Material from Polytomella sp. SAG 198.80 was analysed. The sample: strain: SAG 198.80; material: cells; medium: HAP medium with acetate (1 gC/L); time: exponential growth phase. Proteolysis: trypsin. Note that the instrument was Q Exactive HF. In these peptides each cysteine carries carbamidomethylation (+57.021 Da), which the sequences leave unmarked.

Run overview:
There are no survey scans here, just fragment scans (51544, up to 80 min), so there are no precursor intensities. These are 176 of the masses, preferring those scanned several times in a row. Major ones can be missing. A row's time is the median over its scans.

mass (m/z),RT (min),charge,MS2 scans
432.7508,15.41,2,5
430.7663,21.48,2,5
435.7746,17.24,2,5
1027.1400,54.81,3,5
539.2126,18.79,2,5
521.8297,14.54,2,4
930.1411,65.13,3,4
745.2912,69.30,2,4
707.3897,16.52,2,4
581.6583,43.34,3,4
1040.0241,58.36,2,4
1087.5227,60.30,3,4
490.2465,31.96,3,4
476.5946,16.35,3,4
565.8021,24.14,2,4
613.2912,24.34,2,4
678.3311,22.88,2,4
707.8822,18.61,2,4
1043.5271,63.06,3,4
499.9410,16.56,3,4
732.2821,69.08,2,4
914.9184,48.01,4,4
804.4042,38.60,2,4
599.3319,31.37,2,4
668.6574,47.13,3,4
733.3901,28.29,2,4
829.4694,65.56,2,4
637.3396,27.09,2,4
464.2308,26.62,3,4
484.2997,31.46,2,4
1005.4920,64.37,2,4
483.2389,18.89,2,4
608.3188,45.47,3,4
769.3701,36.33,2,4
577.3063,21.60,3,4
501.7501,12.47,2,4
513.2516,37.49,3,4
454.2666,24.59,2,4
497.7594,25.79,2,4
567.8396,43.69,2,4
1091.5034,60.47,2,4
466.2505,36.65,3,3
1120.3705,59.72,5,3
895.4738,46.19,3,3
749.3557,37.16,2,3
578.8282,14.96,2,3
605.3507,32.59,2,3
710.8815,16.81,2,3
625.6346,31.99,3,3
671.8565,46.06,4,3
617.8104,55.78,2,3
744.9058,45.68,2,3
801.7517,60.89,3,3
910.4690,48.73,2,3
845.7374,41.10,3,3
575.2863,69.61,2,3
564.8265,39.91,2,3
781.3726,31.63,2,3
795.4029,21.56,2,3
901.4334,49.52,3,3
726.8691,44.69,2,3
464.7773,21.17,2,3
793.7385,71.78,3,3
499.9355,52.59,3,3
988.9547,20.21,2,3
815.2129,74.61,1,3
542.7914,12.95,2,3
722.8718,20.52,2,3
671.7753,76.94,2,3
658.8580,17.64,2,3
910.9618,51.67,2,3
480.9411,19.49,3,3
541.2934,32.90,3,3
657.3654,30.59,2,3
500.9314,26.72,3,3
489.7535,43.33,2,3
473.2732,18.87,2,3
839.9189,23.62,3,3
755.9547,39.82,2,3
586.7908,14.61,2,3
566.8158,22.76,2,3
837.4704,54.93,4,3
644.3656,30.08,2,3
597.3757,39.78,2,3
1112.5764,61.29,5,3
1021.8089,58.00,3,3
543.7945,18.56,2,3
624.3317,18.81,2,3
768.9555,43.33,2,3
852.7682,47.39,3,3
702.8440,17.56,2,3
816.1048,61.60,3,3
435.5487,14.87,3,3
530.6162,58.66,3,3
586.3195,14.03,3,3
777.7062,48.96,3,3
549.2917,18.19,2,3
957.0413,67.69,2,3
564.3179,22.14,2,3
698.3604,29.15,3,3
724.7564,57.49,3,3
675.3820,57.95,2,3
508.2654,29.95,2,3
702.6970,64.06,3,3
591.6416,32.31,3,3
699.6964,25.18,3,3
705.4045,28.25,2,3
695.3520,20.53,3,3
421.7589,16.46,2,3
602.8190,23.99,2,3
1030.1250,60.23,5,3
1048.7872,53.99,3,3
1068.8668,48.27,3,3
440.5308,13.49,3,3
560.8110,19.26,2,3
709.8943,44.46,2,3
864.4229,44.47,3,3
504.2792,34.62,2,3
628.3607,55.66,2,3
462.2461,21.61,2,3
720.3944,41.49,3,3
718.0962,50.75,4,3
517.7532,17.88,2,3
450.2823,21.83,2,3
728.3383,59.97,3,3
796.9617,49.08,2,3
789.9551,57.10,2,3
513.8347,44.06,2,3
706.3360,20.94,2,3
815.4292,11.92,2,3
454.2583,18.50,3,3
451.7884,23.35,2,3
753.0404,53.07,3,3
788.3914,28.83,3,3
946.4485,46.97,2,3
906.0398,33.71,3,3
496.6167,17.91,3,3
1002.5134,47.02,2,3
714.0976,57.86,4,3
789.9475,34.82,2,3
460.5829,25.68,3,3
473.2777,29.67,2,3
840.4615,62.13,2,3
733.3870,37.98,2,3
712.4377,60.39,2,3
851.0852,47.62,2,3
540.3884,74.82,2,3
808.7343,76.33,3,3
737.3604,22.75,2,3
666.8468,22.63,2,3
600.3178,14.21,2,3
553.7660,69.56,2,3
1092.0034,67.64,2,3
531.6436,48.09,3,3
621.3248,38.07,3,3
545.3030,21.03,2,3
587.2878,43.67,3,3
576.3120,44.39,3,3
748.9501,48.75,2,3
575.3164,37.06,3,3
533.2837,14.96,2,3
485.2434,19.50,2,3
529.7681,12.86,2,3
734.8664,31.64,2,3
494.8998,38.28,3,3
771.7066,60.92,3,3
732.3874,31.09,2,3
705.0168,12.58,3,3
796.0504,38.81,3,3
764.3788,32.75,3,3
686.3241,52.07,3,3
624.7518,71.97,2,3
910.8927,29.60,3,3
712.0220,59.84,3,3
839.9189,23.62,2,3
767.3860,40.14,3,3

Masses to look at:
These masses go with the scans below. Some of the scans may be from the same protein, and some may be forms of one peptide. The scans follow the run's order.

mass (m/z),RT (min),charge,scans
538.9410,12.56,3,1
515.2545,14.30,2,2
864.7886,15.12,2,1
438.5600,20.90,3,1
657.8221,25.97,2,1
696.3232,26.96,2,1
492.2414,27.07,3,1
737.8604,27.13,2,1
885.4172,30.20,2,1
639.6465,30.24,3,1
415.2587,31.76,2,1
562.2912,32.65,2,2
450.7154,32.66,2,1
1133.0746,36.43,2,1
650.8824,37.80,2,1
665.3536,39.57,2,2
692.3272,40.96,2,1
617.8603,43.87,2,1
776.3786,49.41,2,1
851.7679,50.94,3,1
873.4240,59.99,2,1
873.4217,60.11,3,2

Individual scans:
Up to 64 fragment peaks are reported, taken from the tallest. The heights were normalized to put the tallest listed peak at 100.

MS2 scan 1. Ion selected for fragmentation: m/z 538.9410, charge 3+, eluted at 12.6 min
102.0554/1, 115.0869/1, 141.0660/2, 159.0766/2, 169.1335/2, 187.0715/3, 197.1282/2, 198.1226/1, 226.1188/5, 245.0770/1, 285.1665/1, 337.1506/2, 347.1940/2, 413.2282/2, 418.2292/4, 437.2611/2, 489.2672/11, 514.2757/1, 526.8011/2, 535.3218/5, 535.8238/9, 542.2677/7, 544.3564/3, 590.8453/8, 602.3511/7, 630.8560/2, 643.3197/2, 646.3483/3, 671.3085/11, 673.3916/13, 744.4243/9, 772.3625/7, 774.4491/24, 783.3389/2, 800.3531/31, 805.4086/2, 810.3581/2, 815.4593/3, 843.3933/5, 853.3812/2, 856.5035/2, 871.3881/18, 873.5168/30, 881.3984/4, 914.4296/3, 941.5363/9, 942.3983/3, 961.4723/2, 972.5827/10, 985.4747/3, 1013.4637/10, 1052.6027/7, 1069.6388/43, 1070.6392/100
Interpretation: RQQEEEAAAIAAAEK [0.99]
Source protein: PCI domain-containing protein (PPAR00522_LOCUS13665, A0A7S0YIT4, Polytomella parva)
Marked peaks: 347.1940 is y3 | 418.2292 is y4 | 489.2672 is y5 | 602.3511 is y6 | 673.3916 is y7 | 744.4243 is y8 | 815.4593 is y9 | 285.1665 is b2 | 413.2282 is b3 | 542.2677 is b4 | 671.3085 is b5 | 800.3531 is b6 | 871.3881 is b7 | 1013.4637 is b9 | 853.3812 is b7-H2O | 514.2757 is a4 | 643.3197 is a5 | 772.3625 is a6 | 843.3933 is a7 | 985.4747 is a9 | 102.0554 is imm(E)

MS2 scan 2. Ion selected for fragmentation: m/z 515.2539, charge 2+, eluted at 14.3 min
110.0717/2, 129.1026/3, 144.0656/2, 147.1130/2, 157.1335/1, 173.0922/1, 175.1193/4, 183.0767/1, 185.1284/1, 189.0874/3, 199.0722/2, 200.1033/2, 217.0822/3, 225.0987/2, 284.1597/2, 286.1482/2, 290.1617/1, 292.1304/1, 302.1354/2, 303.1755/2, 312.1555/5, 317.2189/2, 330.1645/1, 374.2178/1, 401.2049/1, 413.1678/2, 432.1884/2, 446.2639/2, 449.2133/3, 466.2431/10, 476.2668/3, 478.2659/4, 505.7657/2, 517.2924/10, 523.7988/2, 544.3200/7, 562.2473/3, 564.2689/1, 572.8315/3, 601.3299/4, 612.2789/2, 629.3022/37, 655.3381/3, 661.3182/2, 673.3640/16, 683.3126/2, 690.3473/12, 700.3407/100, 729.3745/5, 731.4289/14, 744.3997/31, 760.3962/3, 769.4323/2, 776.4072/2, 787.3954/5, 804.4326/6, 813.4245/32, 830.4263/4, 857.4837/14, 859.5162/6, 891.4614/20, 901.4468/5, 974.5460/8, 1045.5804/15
Interpretation: DTIAYYQR [0.99]
Source protein: PCI domain-containing protein (PPAR00522_LOCUS13665, A0A7S0YIT4, Polytomella parva)
Marked peaks: 175.1193 is y1 | 303.1755 is y2 | 466.2431 is y3 | 629.3022 is y4 | 700.3407 is y5 | 813.4245 is y6 | 217.0822 is b2 | 330.1645 is b3 | 401.2049 is b4 | 564.2689 is b5 | 286.1482 is y2-NH3 | 449.2133 is y3-NH3 | 612.2789 is y4-NH3 | 683.3126 is y5-NH3 | 199.0722 is b2-H2O | 312.1555 is b3-H2O | 189.0874 is a2 | 157.1335 is int IA-CO | 185.1284 is int IA | 292.1304 is int YQ

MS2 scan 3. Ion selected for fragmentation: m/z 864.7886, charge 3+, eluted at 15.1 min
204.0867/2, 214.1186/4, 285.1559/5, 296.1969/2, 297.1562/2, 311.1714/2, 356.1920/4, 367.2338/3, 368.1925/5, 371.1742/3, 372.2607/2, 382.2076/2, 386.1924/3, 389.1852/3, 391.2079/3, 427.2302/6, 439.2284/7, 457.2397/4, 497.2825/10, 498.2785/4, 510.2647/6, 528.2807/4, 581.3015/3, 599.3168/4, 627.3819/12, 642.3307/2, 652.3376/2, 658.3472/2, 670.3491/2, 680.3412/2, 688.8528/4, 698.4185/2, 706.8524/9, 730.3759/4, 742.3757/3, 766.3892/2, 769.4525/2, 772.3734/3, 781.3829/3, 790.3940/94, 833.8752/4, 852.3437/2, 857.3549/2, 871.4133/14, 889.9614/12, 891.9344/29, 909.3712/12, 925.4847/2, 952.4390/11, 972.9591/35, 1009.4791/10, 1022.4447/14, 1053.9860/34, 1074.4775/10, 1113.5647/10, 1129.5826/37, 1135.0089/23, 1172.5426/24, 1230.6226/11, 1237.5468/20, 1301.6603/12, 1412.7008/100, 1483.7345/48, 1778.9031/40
Interpretation: AAAATAAAAAAPVVAPSDNETAAPSAPKK with an M+2 precursor [0.99]
Source protein: PCI domain-containing protein (PPAR00522_LOCUS13665, A0A7S0YIT4, Polytomella parva)
Marked peaks: 372.2607 is y3 | 627.3819 is y6 | 698.4185 is y7 | 769.4525 is y8 | 1412.7008 is y14 | 706.8524 is y14++ | 1483.7345 is y15 | 742.3757 is y15++ | 889.9614 is y18++ | 925.4847 is y19++ | 214.1186 is b3 | 285.1559 is b4 | 457.2397 is b6 | 528.2807 is b7 | 599.3168 is b8 | 670.3491 is b9 | 368.1925 is b5-H2O | 439.2284 is b6-H2O | 510.2647 is b7-H2O | 581.3015 is b8-H2O | 652.3376 is b9-H2O | 296.1969 is int PVV | 311.1714 is int AAAP | 367.2338 is int APVV

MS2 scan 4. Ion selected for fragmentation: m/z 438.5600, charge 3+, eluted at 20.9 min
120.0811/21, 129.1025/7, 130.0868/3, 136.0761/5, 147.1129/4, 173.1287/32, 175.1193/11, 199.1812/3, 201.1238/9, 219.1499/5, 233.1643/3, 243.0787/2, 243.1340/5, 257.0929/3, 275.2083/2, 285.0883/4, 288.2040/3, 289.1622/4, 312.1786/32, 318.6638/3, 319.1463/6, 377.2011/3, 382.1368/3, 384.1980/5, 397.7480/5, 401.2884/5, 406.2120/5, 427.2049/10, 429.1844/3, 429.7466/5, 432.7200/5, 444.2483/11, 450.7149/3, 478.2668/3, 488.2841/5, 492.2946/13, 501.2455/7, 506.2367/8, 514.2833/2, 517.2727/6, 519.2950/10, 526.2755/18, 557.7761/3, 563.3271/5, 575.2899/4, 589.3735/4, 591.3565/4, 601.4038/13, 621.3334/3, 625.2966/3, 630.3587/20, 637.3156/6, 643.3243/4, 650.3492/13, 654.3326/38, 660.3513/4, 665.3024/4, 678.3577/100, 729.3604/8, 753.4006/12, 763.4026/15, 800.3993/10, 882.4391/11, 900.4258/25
Interpretation: NGFLEVQVDHR [0.99]
Source protein: PCI domain-containing protein (PPAR00522_LOCUS13665, A0A7S0YIT4, Polytomella parva)
Marked peaks: 175.1193 is y1 | 312.1786 is y2 | 427.2049 is y3 | 526.2755 is y4 | 654.3326 is y5 | 753.4006 is y6 | 377.2011 is y6++ | 882.4391 is y7 | 318.6638 is y5-H2O++ | 432.7200 is y7-H2O++ | 120.0811 is imm(F)

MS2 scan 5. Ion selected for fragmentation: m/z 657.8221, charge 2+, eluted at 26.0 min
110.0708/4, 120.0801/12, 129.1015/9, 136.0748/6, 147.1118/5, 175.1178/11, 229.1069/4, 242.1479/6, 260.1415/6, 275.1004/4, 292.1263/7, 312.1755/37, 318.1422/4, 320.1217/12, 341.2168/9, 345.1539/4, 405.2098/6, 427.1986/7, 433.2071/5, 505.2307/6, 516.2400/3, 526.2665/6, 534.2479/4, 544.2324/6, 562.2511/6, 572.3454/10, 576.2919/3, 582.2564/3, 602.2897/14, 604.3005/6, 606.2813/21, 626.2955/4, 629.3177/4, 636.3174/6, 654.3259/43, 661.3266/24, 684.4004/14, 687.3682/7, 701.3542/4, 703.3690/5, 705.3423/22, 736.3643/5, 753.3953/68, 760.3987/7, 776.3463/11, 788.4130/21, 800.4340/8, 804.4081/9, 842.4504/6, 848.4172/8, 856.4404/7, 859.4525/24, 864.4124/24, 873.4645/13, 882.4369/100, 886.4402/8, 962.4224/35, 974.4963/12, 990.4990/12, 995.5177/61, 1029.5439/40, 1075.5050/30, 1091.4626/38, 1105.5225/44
Compared with scan 4, the neutral mass is about 0.97 Da heavier. Shared peaks include scan 4's y1, y2, y3, y4, y5, y6 and y7.
Interpretation: N(deam)GFLEVQVDHR [0.98]
Source protein: PCI domain-containing protein (PPAR00522_LOCUS13665, A0A7S0YIT4, Polytomella parva)
Marked peaks: 175.1178 is y1 | 312.1755 is y2 | 427.1986 is y3 | 526.2665 is y4 | 654.3259 is y5 | 753.3953 is y6 | 882.4369 is y7 | 995.5177 is y8 | 320.1217 is b3 | 433.2071 is b4 | 562.2511 is b5 | 636.3174 is y5-H2O | 736.3643 is y6-NH3 | 544.2324 is b5-H2O | 292.1263 is a3 | 405.2098 is a4 | 534.2479 is a5 | 110.0708 is imm(H) | 120.0801 is imm(F)

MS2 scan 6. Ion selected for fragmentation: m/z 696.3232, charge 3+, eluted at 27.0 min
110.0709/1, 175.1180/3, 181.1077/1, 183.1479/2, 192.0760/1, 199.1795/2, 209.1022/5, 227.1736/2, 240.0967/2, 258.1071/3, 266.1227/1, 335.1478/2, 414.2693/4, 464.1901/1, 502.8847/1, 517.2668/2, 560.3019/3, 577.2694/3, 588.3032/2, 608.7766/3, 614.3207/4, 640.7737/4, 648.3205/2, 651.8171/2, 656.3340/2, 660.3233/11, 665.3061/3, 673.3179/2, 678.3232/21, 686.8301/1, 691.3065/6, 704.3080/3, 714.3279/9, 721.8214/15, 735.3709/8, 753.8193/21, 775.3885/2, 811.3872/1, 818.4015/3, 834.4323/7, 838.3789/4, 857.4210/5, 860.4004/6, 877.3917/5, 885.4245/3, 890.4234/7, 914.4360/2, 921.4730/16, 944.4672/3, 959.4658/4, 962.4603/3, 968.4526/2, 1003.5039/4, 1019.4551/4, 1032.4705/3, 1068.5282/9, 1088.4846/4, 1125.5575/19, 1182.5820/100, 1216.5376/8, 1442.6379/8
Interpretation: EQLPIPEGAM(ox)QYHLECR [0.90]
Source protein: PCI domain-containing protein (PPAR00522_LOCUS13665, A0A7S0YIT4, Polytomella parva)
Marked peaks: 175.1180 is y1 | 335.1478 is y2 | 464.1901 is y3 | 577.2694 is y4 | 714.3279 is y5 | 877.3917 is y6 | 640.7737 is y10++ | 753.8193 is y12++ | 258.1071 is b2 | 1088.4846 is y8-CH4SO | 1216.5376 is y10-CH4SO | 608.7766 is y10-CH4SO++ | 1442.6379 is y12-CH4SO | 721.8214 is y12-CH4SO++ | 240.0967 is b2-H2O | 110.0709 is imm(H)

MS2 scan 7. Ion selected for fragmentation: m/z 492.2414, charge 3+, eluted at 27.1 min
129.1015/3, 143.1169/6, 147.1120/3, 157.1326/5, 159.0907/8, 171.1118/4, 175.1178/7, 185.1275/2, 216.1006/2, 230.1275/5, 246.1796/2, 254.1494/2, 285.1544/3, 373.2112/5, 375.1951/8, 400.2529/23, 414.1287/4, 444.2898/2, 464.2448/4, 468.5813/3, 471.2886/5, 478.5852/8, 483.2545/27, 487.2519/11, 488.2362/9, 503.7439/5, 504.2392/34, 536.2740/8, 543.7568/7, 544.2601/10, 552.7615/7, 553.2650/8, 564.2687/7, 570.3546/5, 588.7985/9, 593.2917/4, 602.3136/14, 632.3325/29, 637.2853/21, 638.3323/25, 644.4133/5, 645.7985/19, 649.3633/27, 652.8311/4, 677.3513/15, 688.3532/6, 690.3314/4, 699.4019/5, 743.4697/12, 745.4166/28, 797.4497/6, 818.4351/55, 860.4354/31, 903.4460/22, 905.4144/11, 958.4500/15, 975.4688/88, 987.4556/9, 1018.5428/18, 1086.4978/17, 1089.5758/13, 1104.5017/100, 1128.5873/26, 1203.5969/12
Interpretation: LAWEDDLKEAER [0.99]
Source protein: PCI domain-containing protein (PPAR00522_LOCUS13665, A0A7S0YIT4, Polytomella parva)
Marked peaks: 175.1178 is y1 | 375.1951 is y3 | 504.2392 is y4 | 632.3325 is y5 | 745.4166 is y6 | 373.2112 is y6++ | 860.4354 is y7 | 975.4688 is y8 | 488.2362 is y8++ | 1104.5017 is y9 | 552.7615 is y9++ | 645.7985 is y10++ | 185.1275 is b2 | 958.4500 is y8-NH3 | 1086.4978 is y9-H2O | 543.7568 is y9-H2O++ | 637.2853 is y10-NH3++ | 157.1326 is a2 | 159.0907 is imm(W) | 553.2650 is y9++ M+1

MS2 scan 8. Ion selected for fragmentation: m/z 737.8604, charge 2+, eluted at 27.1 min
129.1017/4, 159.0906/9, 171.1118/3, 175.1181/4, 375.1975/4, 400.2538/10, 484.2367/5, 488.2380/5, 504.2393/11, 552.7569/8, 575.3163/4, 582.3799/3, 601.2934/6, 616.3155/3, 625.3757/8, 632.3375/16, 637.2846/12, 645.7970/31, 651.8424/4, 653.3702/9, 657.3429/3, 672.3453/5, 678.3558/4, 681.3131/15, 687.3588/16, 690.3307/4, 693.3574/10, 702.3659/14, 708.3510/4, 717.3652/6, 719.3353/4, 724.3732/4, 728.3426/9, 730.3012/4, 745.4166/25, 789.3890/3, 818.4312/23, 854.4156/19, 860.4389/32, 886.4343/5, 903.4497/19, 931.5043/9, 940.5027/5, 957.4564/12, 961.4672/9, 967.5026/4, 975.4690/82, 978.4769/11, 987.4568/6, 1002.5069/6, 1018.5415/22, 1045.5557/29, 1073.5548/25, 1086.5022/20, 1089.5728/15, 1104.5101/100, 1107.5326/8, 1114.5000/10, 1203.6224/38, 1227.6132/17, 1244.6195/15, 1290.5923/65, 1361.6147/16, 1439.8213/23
Same neutral mass as scan 7, at another charge and at about the same time. Recurring here: that scan's y5, y6, y7, y8, y8++, y9, y9++ and y10++.
Interpretation: LAWEDDLKEAER [0.99]
Source protein: PCI domain-containing protein (PPAR00522_LOCUS13665, A0A7S0YIT4, Polytomella parva)
Marked peaks: 175.1181 is y1 | 375.1975 is y3 | 504.2393 is y4 | 632.3375 is y5 | 745.4166 is y6 | 860.4389 is y7 | 975.4690 is y8 | 488.2380 is y8++ | 1104.5101 is y9 | 552.7569 is y9++ | 1290.5923 is y10 | 645.7970 is y10++ | 1361.6147 is y11 | 681.3131 is y11++ | 730.3012 is b6 | 957.4564 is y8-H2O | 1086.5022 is y9-H2O | 637.2846 is y10-NH3++ | 159.0906 is imm(W)

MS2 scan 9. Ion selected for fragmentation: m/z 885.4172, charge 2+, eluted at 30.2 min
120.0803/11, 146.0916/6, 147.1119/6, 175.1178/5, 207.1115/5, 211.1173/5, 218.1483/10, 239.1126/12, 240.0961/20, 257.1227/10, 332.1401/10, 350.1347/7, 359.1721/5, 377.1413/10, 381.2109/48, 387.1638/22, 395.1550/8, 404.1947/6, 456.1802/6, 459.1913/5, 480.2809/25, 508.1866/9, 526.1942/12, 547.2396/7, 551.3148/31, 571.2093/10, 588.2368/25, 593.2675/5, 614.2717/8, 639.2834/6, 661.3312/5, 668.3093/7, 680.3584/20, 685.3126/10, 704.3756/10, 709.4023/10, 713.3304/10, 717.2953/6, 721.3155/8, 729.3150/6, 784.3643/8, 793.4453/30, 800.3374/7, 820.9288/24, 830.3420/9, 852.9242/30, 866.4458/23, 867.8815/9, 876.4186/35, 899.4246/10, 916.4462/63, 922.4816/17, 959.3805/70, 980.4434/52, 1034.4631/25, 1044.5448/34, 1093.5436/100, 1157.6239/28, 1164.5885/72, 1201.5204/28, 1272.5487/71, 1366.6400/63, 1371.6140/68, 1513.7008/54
Interpretation: QQFSDAGNELEAVYAK [0.99]
Source protein: PCI domain-containing protein (PPAR00522_LOCUS13665, A0A7S0YIT4, Polytomella parva)
Marked peaks: 147.1119 is y1 | 218.1483 is y2 | 381.2109 is y3 | 480.2809 is y4 | 551.3148 is y5 | 680.3584 is y6 | 793.4453 is y7 | 922.4816 is y8 | 1093.5436 is y10 | 1164.5885 is y11 | 1366.6400 is y13 | 1513.7008 is y14 | 257.1227 is b2 | 404.1947 is b3 | 239.1126 is b2-H2O | 240.0961 is b2-NH3 | 387.1638 is b3-NH3 | 588.2368 is b5-H2O | 830.3420 is b8-H2O | 959.3805 is b9-H2O | 1272.5487 is b12-H2O | 1371.6140 is b13-H2O | 876.4186 is precursor-H2O++ | 350.1347 is int FSD | 120.0803 is imm(F)

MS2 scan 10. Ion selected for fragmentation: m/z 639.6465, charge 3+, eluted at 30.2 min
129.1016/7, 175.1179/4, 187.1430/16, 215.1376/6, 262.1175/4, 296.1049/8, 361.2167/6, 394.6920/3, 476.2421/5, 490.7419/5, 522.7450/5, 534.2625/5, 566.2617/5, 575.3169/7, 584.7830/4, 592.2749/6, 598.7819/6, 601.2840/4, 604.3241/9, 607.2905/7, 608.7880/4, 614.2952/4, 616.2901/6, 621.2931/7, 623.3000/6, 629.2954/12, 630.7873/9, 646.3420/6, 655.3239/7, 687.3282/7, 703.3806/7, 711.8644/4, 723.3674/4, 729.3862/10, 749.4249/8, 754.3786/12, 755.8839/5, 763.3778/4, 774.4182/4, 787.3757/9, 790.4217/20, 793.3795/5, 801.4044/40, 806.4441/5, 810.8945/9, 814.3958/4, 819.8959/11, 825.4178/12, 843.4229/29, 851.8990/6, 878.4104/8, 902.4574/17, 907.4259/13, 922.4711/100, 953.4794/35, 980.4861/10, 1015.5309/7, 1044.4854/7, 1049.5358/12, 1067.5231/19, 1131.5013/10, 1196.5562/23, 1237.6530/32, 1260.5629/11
Interpretation: TLESLLESHNM(ox)AVDVSR [0.99]
Source protein: PCI domain-containing protein (PPAR00522_LOCUS13665, A0A7S0YIT4, Polytomella parva)
Marked peaks: 175.1179 is y1 | 361.2167 is y3 | 476.2421 is y4 | 575.3169 is y5 | 646.3420 is y6 | 793.3795 is y7 | 907.4259 is y8 | 1044.4854 is y9 | 522.7450 is y9++ | 1131.5013 is y10 | 566.2617 is y10++ | 1260.5629 is y11 | 630.7873 is y11++ | 687.3282 is y12++ | 787.3757 is y14++ | 851.8990 is y15++ | 215.1376 is b2 | 729.3862 is y7-CH4SO | 843.4229 is y8-CH4SO | 980.4861 is y9-CH4SO | 1067.5231 is y10-CH4SO | 534.2625 is y10-CH4SO++ | 1196.5562 is y11-CH4SO | 598.7819 is y11-CH4SO++ | 655.3239 is y12-CH4SO++ | 819.8959 is b15-NH3++ | 187.1430 is a2

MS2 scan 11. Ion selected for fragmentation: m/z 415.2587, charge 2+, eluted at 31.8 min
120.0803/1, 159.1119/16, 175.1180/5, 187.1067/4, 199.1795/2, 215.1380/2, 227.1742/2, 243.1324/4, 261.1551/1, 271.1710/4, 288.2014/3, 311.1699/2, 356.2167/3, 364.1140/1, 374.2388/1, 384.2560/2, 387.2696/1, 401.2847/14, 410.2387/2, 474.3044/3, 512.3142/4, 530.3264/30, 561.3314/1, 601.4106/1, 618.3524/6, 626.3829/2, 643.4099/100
Interpretation: SVLEILR [0.99]
Source protein: PCI domain-containing protein (PPAR00522_LOCUS13665, A0A7S0YIT4, Polytomella parva)
Marked peaks: 175.1180 is y1 | 288.2014 is y2 | 401.2847 is y3 | 530.3264 is y4 | 643.4099 is y5 | 187.1067 is b2 | 384.2560 is y3-NH3 | 512.3142 is y4-H2O | 626.3829 is y5-NH3 | 159.1119 is a2 | 199.1795 is int IL-CO | 215.1380 is int LE-CO | 227.1742 is int IL | 243.1324 is int LE | 356.2167 is int LEI
Probably co-isolated: NPVVIVGSSVLR (3+), giving 311.1699 is b3 | 387.2696 is y3 | 410.2387 is b4 | 474.3044 is y4 | 561.3314 is y5 | 618.3524 is y6

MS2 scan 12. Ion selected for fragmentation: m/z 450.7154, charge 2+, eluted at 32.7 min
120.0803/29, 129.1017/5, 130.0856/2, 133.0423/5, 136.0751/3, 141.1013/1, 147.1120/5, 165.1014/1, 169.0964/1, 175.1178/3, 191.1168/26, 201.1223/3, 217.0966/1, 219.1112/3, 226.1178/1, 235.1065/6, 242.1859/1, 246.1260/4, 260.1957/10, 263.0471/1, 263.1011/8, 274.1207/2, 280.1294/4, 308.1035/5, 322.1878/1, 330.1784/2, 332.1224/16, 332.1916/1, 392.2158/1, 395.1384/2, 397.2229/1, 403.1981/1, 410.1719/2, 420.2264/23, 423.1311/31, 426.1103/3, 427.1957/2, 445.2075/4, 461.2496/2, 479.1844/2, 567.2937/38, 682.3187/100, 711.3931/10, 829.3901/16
Interpretation: AFDFCLK [0.99]
Source protein: PCI domain-containing protein (PPAR00522_LOCUS13665, A0A7S0YIT4, Polytomella parva)
Marked peaks: 147.1120 is y1 | 260.1957 is y2 | 420.2264 is y3 | 567.2937 is y4 | 682.3187 is y5 | 829.3901 is y6 | 219.1112 is b2 | 129.1017 is y1-H2O | 130.0856 is y1-NH3 | 242.1859 is y2-H2O | 403.1981 is y3-NH3 | 191.1168 is a2 | 235.1065 is int FD-CO | 246.1260 is int CL-CO | 263.1011 is int FD | 274.1207 is int CL | 308.1035 is int FC | 410.1719 is int FDF | 423.1311 is int DFC | 120.0803 is imm(F) | 133.0423 is imm(C(cam))

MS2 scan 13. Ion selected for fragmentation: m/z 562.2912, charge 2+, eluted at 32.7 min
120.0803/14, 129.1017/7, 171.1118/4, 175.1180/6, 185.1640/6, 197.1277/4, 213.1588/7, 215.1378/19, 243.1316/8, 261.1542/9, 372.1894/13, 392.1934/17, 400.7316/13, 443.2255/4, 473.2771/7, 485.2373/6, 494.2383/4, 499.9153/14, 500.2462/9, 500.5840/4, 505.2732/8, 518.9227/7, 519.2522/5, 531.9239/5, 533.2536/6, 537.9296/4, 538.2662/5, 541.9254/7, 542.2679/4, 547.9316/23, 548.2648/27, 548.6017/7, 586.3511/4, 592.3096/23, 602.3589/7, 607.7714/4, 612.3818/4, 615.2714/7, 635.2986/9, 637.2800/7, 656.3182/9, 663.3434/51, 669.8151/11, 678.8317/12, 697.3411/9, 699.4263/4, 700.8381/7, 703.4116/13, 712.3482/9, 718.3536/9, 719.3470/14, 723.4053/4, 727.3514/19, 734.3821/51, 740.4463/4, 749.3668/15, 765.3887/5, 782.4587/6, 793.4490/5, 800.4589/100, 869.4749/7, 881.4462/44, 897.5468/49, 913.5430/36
Interpretation: ELFAASIMNK [0.99]
Source protein: PCI domain-containing protein (PPAR00522_LOCUS13665, A0A7S0YIT4, Polytomella parva)
Marked peaks: 261.1542 is y2 | 392.1934 is y3 | 505.2732 is y4 | 592.3096 is y5 | 663.3434 is y6 | 734.3821 is y7 | 881.4462 is y8 | 243.1316 is b2 | 129.1017 is y1-H2O | 372.1894 is b3-H2O | 443.2255 is b4-H2O | 215.1378 is a2 | 120.0803 is imm(F)

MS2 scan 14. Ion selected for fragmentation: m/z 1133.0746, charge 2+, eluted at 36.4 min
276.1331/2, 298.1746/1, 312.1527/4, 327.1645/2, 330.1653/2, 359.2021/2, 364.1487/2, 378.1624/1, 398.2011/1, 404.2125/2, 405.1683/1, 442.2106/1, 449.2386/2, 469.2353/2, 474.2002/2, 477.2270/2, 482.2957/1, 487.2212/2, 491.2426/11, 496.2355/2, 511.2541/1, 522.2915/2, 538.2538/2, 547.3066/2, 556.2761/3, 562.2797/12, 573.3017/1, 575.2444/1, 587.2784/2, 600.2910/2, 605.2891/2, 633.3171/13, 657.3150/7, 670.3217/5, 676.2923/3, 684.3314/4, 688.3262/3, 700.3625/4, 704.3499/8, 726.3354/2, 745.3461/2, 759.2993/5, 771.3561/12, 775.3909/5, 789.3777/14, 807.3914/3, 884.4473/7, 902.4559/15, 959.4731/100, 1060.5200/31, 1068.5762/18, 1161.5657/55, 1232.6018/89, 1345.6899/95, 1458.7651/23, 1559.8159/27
Interpretation: LSEFQTTILATTPSAAAASGAEK [0.99]
Source protein: PCI domain-containing protein (PPAR00522_LOCUS13665, A0A7S0YIT4, Polytomella parva)
Marked peaks: 404.2125 is y4 | 491.2426 is y5 | 562.2797 is y6 | 633.3171 is y7 | 704.3499 is y8 | 775.3909 is y9 | 959.4731 is y11 | 1060.5200 is y12 | 1161.5657 is y13 | 1232.6018 is y14 | 1345.6899 is y15 | 1458.7651 is y16 | 1559.8159 is y17 | 330.1653 is b3 | 477.2270 is b4 | 605.2891 is b5 | 807.3914 is b7 | 312.1527 is b3-H2O | 587.2784 is b5-H2O | 688.3262 is b6-H2O | 789.3777 is b7-H2O | 902.4559 is b8-H2O | 449.2386 is a4 | 276.1331 is int FQ | 327.1645 is int PSAA | 364.1487 is int SEF | 398.2011 is int PSAAA | 469.2353 is int PSAAAA

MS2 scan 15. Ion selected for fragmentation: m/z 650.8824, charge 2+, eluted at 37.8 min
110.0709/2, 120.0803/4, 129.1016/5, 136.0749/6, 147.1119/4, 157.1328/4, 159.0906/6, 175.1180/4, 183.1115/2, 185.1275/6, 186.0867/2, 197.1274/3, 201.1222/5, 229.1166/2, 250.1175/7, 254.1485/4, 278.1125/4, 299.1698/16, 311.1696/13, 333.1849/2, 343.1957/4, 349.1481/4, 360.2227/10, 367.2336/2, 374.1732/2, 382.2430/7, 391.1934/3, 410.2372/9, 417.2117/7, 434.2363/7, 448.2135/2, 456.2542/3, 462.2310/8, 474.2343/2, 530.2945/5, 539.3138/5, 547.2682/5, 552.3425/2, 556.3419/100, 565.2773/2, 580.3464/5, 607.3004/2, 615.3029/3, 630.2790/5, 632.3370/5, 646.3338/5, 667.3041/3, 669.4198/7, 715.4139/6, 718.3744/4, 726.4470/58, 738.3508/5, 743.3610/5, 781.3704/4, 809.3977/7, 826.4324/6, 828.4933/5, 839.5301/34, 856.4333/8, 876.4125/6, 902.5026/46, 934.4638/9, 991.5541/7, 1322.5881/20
Interpretation: LANYLGIPVNVK [0.99]
Source protein: PCI domain-containing protein (PPAR00522_LOCUS13665, A0A7S0YIT4, Polytomella parva)
Marked peaks: 147.1119 is y1 | 360.2227 is y3 | 556.3419 is y5 | 669.4198 is y6 | 726.4470 is y7 | 839.5301 is y8 | 185.1275 is b2 | 299.1698 is b3 | 462.2310 is b4 | 632.3370 is b6 | 129.1016 is y1-H2O | 343.1957 is y3-NH3 | 539.3138 is y5-NH3 | 157.1328 is a2 | 434.2363 is a4 | 186.0867 is int AN | 197.1274 is int PV | 250.1175 is int NY-CO | 278.1125 is int NY | 311.1696 is int PVN | 349.1481 is int ANY | 367.2336 is int GIPV | 391.1934 is int NYL | 410.2372 is int PVNV | 448.2135 is int NYLG | 136.0749 is imm(Y)

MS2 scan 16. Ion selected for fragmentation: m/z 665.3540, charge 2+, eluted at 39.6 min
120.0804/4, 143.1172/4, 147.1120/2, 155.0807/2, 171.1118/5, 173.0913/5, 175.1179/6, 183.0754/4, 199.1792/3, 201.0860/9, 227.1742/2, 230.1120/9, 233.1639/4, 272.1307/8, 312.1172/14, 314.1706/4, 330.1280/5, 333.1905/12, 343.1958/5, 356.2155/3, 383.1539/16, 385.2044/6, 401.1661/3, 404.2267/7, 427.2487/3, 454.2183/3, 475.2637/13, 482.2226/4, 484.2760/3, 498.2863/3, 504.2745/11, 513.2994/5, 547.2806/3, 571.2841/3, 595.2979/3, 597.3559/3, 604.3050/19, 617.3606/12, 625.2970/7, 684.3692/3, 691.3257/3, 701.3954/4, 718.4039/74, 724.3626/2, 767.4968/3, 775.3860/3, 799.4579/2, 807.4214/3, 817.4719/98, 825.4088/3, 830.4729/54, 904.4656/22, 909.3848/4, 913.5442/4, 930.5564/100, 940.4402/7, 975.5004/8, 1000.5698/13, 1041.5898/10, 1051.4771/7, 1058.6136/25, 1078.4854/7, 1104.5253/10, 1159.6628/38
Interpretation: EAEAVLIEAAWK [0.99]
Source protein: PCI domain-containing protein (PPAR00522_LOCUS13665, A0A7S0YIT4, Polytomella parva)
Marked peaks: 147.1120 is y1 | 333.1905 is y2 | 404.2267 is y3 | 475.2637 is y4 | 604.3050 is y5 | 830.4729 is y7 | 1000.5698 is y9 | 201.0860 is b2 | 330.1280 is b3 | 401.1661 is b4 | 183.0754 is b2-H2O | 312.1172 is b3-H2O | 383.1539 is b4-H2O | 482.2226 is b5-H2O | 173.0913 is a2 | 314.1706 is int IEA | 356.2155 is int LIE | 385.2044 is int IEAA

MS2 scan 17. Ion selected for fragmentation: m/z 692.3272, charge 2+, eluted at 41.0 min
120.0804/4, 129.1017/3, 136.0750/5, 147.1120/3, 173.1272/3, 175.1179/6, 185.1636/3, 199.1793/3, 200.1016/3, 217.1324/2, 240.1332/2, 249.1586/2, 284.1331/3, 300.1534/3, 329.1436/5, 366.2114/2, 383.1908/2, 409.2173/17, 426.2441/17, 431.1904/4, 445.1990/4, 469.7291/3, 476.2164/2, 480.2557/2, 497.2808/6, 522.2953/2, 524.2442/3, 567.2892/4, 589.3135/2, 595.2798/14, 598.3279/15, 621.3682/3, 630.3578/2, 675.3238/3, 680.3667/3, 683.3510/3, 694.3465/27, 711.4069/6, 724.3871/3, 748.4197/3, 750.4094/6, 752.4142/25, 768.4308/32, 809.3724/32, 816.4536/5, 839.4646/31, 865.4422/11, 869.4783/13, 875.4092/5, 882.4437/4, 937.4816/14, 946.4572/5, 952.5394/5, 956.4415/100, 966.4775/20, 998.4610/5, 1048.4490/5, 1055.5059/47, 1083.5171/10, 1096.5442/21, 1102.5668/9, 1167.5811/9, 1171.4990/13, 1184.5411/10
Interpretation: GAAEVFDVADSFR [0.99]
Source protein: Uncharacterized protein (PPAR00522_LOCUS3001, A0A7S0UMB7, Polytomella parva)
Marked peaks: 175.1179 is y1 | 409.2173 is y3 | 524.2442 is y4 | 595.2798 is y5 | 694.3465 is y6 | 809.3724 is y7 | 956.4415 is y8 | 1055.5059 is y9 | 1184.5411 is y10 | 200.1016 is b3 | 329.1436 is b4 | 300.1534 is int AEV | 120.0804 is imm(F)

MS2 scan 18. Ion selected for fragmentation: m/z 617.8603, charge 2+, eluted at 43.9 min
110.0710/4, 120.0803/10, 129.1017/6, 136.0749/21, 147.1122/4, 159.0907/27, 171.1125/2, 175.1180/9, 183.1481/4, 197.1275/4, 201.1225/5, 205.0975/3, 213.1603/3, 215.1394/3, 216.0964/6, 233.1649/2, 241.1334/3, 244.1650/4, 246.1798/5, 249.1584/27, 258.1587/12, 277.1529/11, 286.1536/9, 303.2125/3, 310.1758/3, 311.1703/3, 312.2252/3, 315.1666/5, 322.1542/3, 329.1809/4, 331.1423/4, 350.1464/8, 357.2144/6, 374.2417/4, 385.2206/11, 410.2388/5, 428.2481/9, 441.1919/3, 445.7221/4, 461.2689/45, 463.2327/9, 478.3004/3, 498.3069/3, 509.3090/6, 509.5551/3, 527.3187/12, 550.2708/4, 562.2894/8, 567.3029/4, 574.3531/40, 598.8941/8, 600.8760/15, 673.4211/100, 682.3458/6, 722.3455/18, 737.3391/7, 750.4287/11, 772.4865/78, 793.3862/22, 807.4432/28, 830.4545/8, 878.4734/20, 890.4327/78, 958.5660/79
Interpretation: LYWVVISQVK [0.99]
Source protein: PCI domain-containing protein (PPAR00522_LOCUS13665, A0A7S0YIT4, Polytomella parva)
Marked peaks: 147.1122 is y1 | 246.1798 is y2 | 374.2417 is y3 | 461.2689 is y4 | 574.3531 is y5 | 673.4211 is y6 | 772.4865 is y7 | 958.5660 is y8 | 277.1529 is b2 | 463.2327 is b3 | 129.1017 is y1-H2O | 357.2144 is y3-NH3 | 249.1584 is a2 | 201.1225 is int IS | 213.1603 is int VI | 216.0964 is int SQ | 258.1587 is int WV-CO | 286.1536 is int WV | 311.1703 is int ISQ-H2O | 312.2252 is int VVI | 315.1666 is int SQV | 322.1542 is int YW-CO | 329.1809 is int ISQ | 350.1464 is int YW | 385.2206 is int WVV | 428.2481 is int VISQ | 498.3069 is int WVVI | 136.0749 is imm(Y) | 159.0907 is imm(W)

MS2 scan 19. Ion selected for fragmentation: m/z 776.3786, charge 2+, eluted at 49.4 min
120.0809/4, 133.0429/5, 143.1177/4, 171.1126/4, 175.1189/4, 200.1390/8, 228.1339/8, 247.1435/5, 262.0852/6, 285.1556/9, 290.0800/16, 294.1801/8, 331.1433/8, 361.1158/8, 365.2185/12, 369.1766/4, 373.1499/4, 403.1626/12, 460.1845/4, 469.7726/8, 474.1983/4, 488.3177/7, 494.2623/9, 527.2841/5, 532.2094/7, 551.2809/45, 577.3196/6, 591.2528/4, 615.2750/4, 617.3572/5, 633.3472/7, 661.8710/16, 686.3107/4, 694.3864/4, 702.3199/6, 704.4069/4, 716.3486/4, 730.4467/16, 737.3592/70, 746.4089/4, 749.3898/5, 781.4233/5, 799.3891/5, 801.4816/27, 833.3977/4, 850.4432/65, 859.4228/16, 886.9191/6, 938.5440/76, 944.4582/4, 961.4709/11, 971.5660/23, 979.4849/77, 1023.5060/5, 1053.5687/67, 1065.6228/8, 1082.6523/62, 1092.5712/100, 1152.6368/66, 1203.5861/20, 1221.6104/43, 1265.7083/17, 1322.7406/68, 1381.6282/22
Interpretation: VACELELWGEAFK [0.99]
Source protein: PCI domain-containing protein (PPAR00522_LOCUS13665, A0A7S0YIT4, Polytomella parva)
Marked peaks: 294.1801 is y2 | 365.2185 is y3 | 494.2623 is y4 | 551.2809 is y5 | 737.3592 is y6 | 850.4432 is y7 | 979.4849 is y8 | 1092.5712 is y9 | 1221.6104 is y10 | 171.1126 is b2 | 331.1433 is b3 | 460.1845 is b4 | 961.4709 is y8-H2O | 143.1177 is a2 | 262.0852 is int CE-CO | 290.0800 is int CE | 361.1158 is int ACE | 373.1499 is int WGE | 403.1626 is int CEL | 474.1983 is int ACEL | 532.2094 is int CELE | 120.0809 is imm(F) | 133.0429 is imm(C(cam))

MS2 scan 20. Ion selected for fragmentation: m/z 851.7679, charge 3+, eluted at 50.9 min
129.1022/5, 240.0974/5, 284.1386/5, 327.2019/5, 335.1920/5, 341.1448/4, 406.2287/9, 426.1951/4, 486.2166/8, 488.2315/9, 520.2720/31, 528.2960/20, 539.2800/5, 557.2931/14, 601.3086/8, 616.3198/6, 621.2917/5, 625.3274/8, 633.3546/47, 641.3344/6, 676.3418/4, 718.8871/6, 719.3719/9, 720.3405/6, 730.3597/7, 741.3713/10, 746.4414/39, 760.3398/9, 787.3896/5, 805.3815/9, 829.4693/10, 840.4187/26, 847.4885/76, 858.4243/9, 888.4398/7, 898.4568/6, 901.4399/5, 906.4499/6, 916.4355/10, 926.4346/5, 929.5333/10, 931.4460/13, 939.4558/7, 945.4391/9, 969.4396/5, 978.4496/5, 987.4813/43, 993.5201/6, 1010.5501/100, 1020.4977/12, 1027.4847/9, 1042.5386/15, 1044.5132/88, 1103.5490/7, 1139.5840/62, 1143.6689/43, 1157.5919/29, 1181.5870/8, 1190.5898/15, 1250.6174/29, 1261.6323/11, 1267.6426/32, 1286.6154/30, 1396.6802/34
Interpretation: unidentified

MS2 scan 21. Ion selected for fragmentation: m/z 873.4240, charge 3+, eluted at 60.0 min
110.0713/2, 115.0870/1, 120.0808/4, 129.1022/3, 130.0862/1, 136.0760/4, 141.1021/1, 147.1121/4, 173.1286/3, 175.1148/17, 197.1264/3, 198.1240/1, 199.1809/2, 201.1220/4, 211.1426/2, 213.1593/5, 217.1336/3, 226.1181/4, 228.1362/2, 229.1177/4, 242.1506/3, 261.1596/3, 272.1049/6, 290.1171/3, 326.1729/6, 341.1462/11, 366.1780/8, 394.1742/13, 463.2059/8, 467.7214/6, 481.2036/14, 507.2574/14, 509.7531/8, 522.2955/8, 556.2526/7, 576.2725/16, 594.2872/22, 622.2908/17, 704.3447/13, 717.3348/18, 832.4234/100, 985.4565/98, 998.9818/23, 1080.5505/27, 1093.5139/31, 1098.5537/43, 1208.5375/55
Interpretation: EVHDIYDLLSPQDFNPLDLCSK [0.99]
Source protein: PCI domain-containing protein (PPAR00522_LOCUS13665, A0A7S0YIT4, Polytomella parva)
Marked peaks: 147.1121 is y1 | 394.1742 is y3 | 507.2574 is y4 | 622.2908 is y5 | 832.4234 is y7 | 1093.5139 is y9 | 1208.5375 is y10 | 717.3348 is y12++ | 229.1177 is b2 | 366.1780 is b3 | 481.2036 is b4 | 594.2872 is b5 | 985.4565 is b8 | 1098.5537 is b9 | 998.9818 is b17++ | 129.1022 is y1-H2O | 130.0862 is y1-NH3 | 576.2725 is b5-H2O | 1080.5505 is b9-H2O | 201.1220 is a2 | 198.1240 is int PQ-CO | 211.1426 is int PL | 226.1181 is int PQ | 326.1729 is int PLD | 341.1462 is int PQD | 110.0713 is imm(H) | 120.0808 is imm(F) | 136.0760 is imm(Y)

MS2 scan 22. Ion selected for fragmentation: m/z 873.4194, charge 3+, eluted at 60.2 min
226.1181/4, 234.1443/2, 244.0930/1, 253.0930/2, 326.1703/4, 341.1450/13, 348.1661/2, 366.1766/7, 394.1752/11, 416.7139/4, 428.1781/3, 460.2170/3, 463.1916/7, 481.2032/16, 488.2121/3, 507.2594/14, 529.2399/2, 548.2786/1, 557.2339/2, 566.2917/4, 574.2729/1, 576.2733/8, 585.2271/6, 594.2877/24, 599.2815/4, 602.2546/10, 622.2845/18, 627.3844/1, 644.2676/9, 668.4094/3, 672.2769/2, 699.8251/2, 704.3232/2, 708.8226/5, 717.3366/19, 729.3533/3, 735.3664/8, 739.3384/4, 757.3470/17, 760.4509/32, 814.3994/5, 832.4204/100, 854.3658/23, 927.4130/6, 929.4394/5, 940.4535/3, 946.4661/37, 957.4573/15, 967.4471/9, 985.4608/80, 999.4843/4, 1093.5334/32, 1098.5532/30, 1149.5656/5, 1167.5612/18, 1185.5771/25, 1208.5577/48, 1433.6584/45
The same precursor as scan 21 and at about the same time. The peaks in common include scan 21's b9, y3, y4, y5, y7, y9, y10 and y12++.
Interpretation: EVHDIYDLLSPQDFNPLDLCSK [0.99]
Source protein: PCI domain-containing protein (PPAR00522_LOCUS13665, A0A7S0YIT4, Polytomella parva)
Marked peaks: 234.1443 is y2 | 394.1752 is y3 | 507.2594 is y4 | 622.2845 is y5 | 735.3664 is y6 | 832.4204 is y7 | 416.7139 is y7++ | 946.4661 is y8 | 1093.5334 is y9 | 1208.5577 is y10 | 1433.6584 is y12 | 717.3366 is y12++ | 366.1766 is b3 | 481.2032 is b4 | 594.2877 is b5 | 757.3470 is b6 | 985.4608 is b8 | 1098.5532 is b9 | 1185.5771 is b10 | 929.4394 is y8-NH3 | 708.8226 is y12-NH3++ | 348.1661 is b3-H2O | 463.1916 is b4-H2O | 576.2733 is b5-H2O | 739.3384 is b6-H2O | 854.3658 is b7-H2O | 967.4471 is b8-H2O | 1167.5612 is b10-H2O | 566.2917 is a5 | 729.3533 is a6 | 226.1181 is int PQ | 244.0930 is int QD | 253.0930 is int HD | 326.1703 is int PLD | 341.1450 is int PQD | 428.1781 is int SPQD | 488.2121 is int PQDF | 529.2399 is int HDIY | 599.2815 is int PLDLC | 602.2546 is int PQDFN

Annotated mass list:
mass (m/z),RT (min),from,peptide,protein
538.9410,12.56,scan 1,RQQEEEAAAIAAAEK,PCI domain-containing protein (A0A7S0YIT4)
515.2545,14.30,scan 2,DTIAYYQR,PCI domain-containing protein (A0A7S0YIT4)
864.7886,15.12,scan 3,AAAATAAAAAAPVVAPSDNETAAPSAPKK with an M+2 precursor,PCI domain-containing protein (A0A7S0YIT4)
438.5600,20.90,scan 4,NGFLEVQVDHR,PCI domain-containing protein (A0A7S0YIT4)
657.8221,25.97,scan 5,N(deam)GFLEVQVDHR,PCI domain-containing protein (A0A7S0YIT4)
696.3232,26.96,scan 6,EQLPIPEGAM(ox)QYHLECR,PCI domain-containing protein (A0A7S0YIT4)
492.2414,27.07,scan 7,LAWEDDLKEAER,PCI domain-containing protein (A0A7S0YIT4)
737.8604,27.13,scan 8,LAWEDDLKEAER,PCI domain-containing protein (A0A7S0YIT4)
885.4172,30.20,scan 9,QQFSDAGNELEAVYAK,PCI domain-containing protein (A0A7S0YIT4)
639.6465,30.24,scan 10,TLESLLESHNM(ox)AVDVSR,PCI domain-containing protein (A0A7S0YIT4)
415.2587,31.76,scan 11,SVLEILR,PCI domain-containing protein (A0A7S0YIT4)
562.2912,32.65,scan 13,ELFAASIMNK,PCI domain-containing protein (A0A7S0YIT4)
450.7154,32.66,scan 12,AFDFCLK,PCI domain-containing protein (A0A7S0YIT4)
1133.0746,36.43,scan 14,LSEFQTTILATTPSAAAASGAEK,PCI domain-containing protein (A0A7S0YIT4)
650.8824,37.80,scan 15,LANYLGIPVNVK,PCI domain-containing protein (A0A7S0YIT4)
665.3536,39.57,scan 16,EAEAVLIEAAWK,PCI domain-containing protein (A0A7S0YIT4)
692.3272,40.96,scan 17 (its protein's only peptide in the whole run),GAAEVFDVADSFR,Uncharacterized protein (A0A7S0UMB7) (rests on one peptide)
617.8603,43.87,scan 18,LYWVVISQVK,PCI domain-containing protein (A0A7S0YIT4)
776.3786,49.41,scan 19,VACELELWGEAFK,PCI domain-containing protein (A0A7S0YIT4)
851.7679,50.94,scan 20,unlabelled,-
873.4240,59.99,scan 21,EVHDIYDLLSPQDFNPLDLCSK,PCI domain-containing protein (A0A7S0YIT4)
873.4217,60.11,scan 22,EVHDIYDLLSPQDFNPLDLCSK,PCI domain-containing protein (A0A7S0YIT4)

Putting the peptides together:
- Scans 1, 2, 3, 4, 5, 6, 7, 8, 9, 10, 11, 12, 13, 14, 15, 16, 18, 19, 21 and 22: 17 peptides of PCI domain-containing protein (PPAR00522_LOCUS13665, A0A7S0YIT4, Polytomella parva). These scans cover residues 167-173, 189-195, 222-238, 244-256, 276-283, 304-313, 378-389, 417-438, 517-527, 537-552, 560-599, 735-746, 769-780, 789-798 and 880-923 of its 993 residues.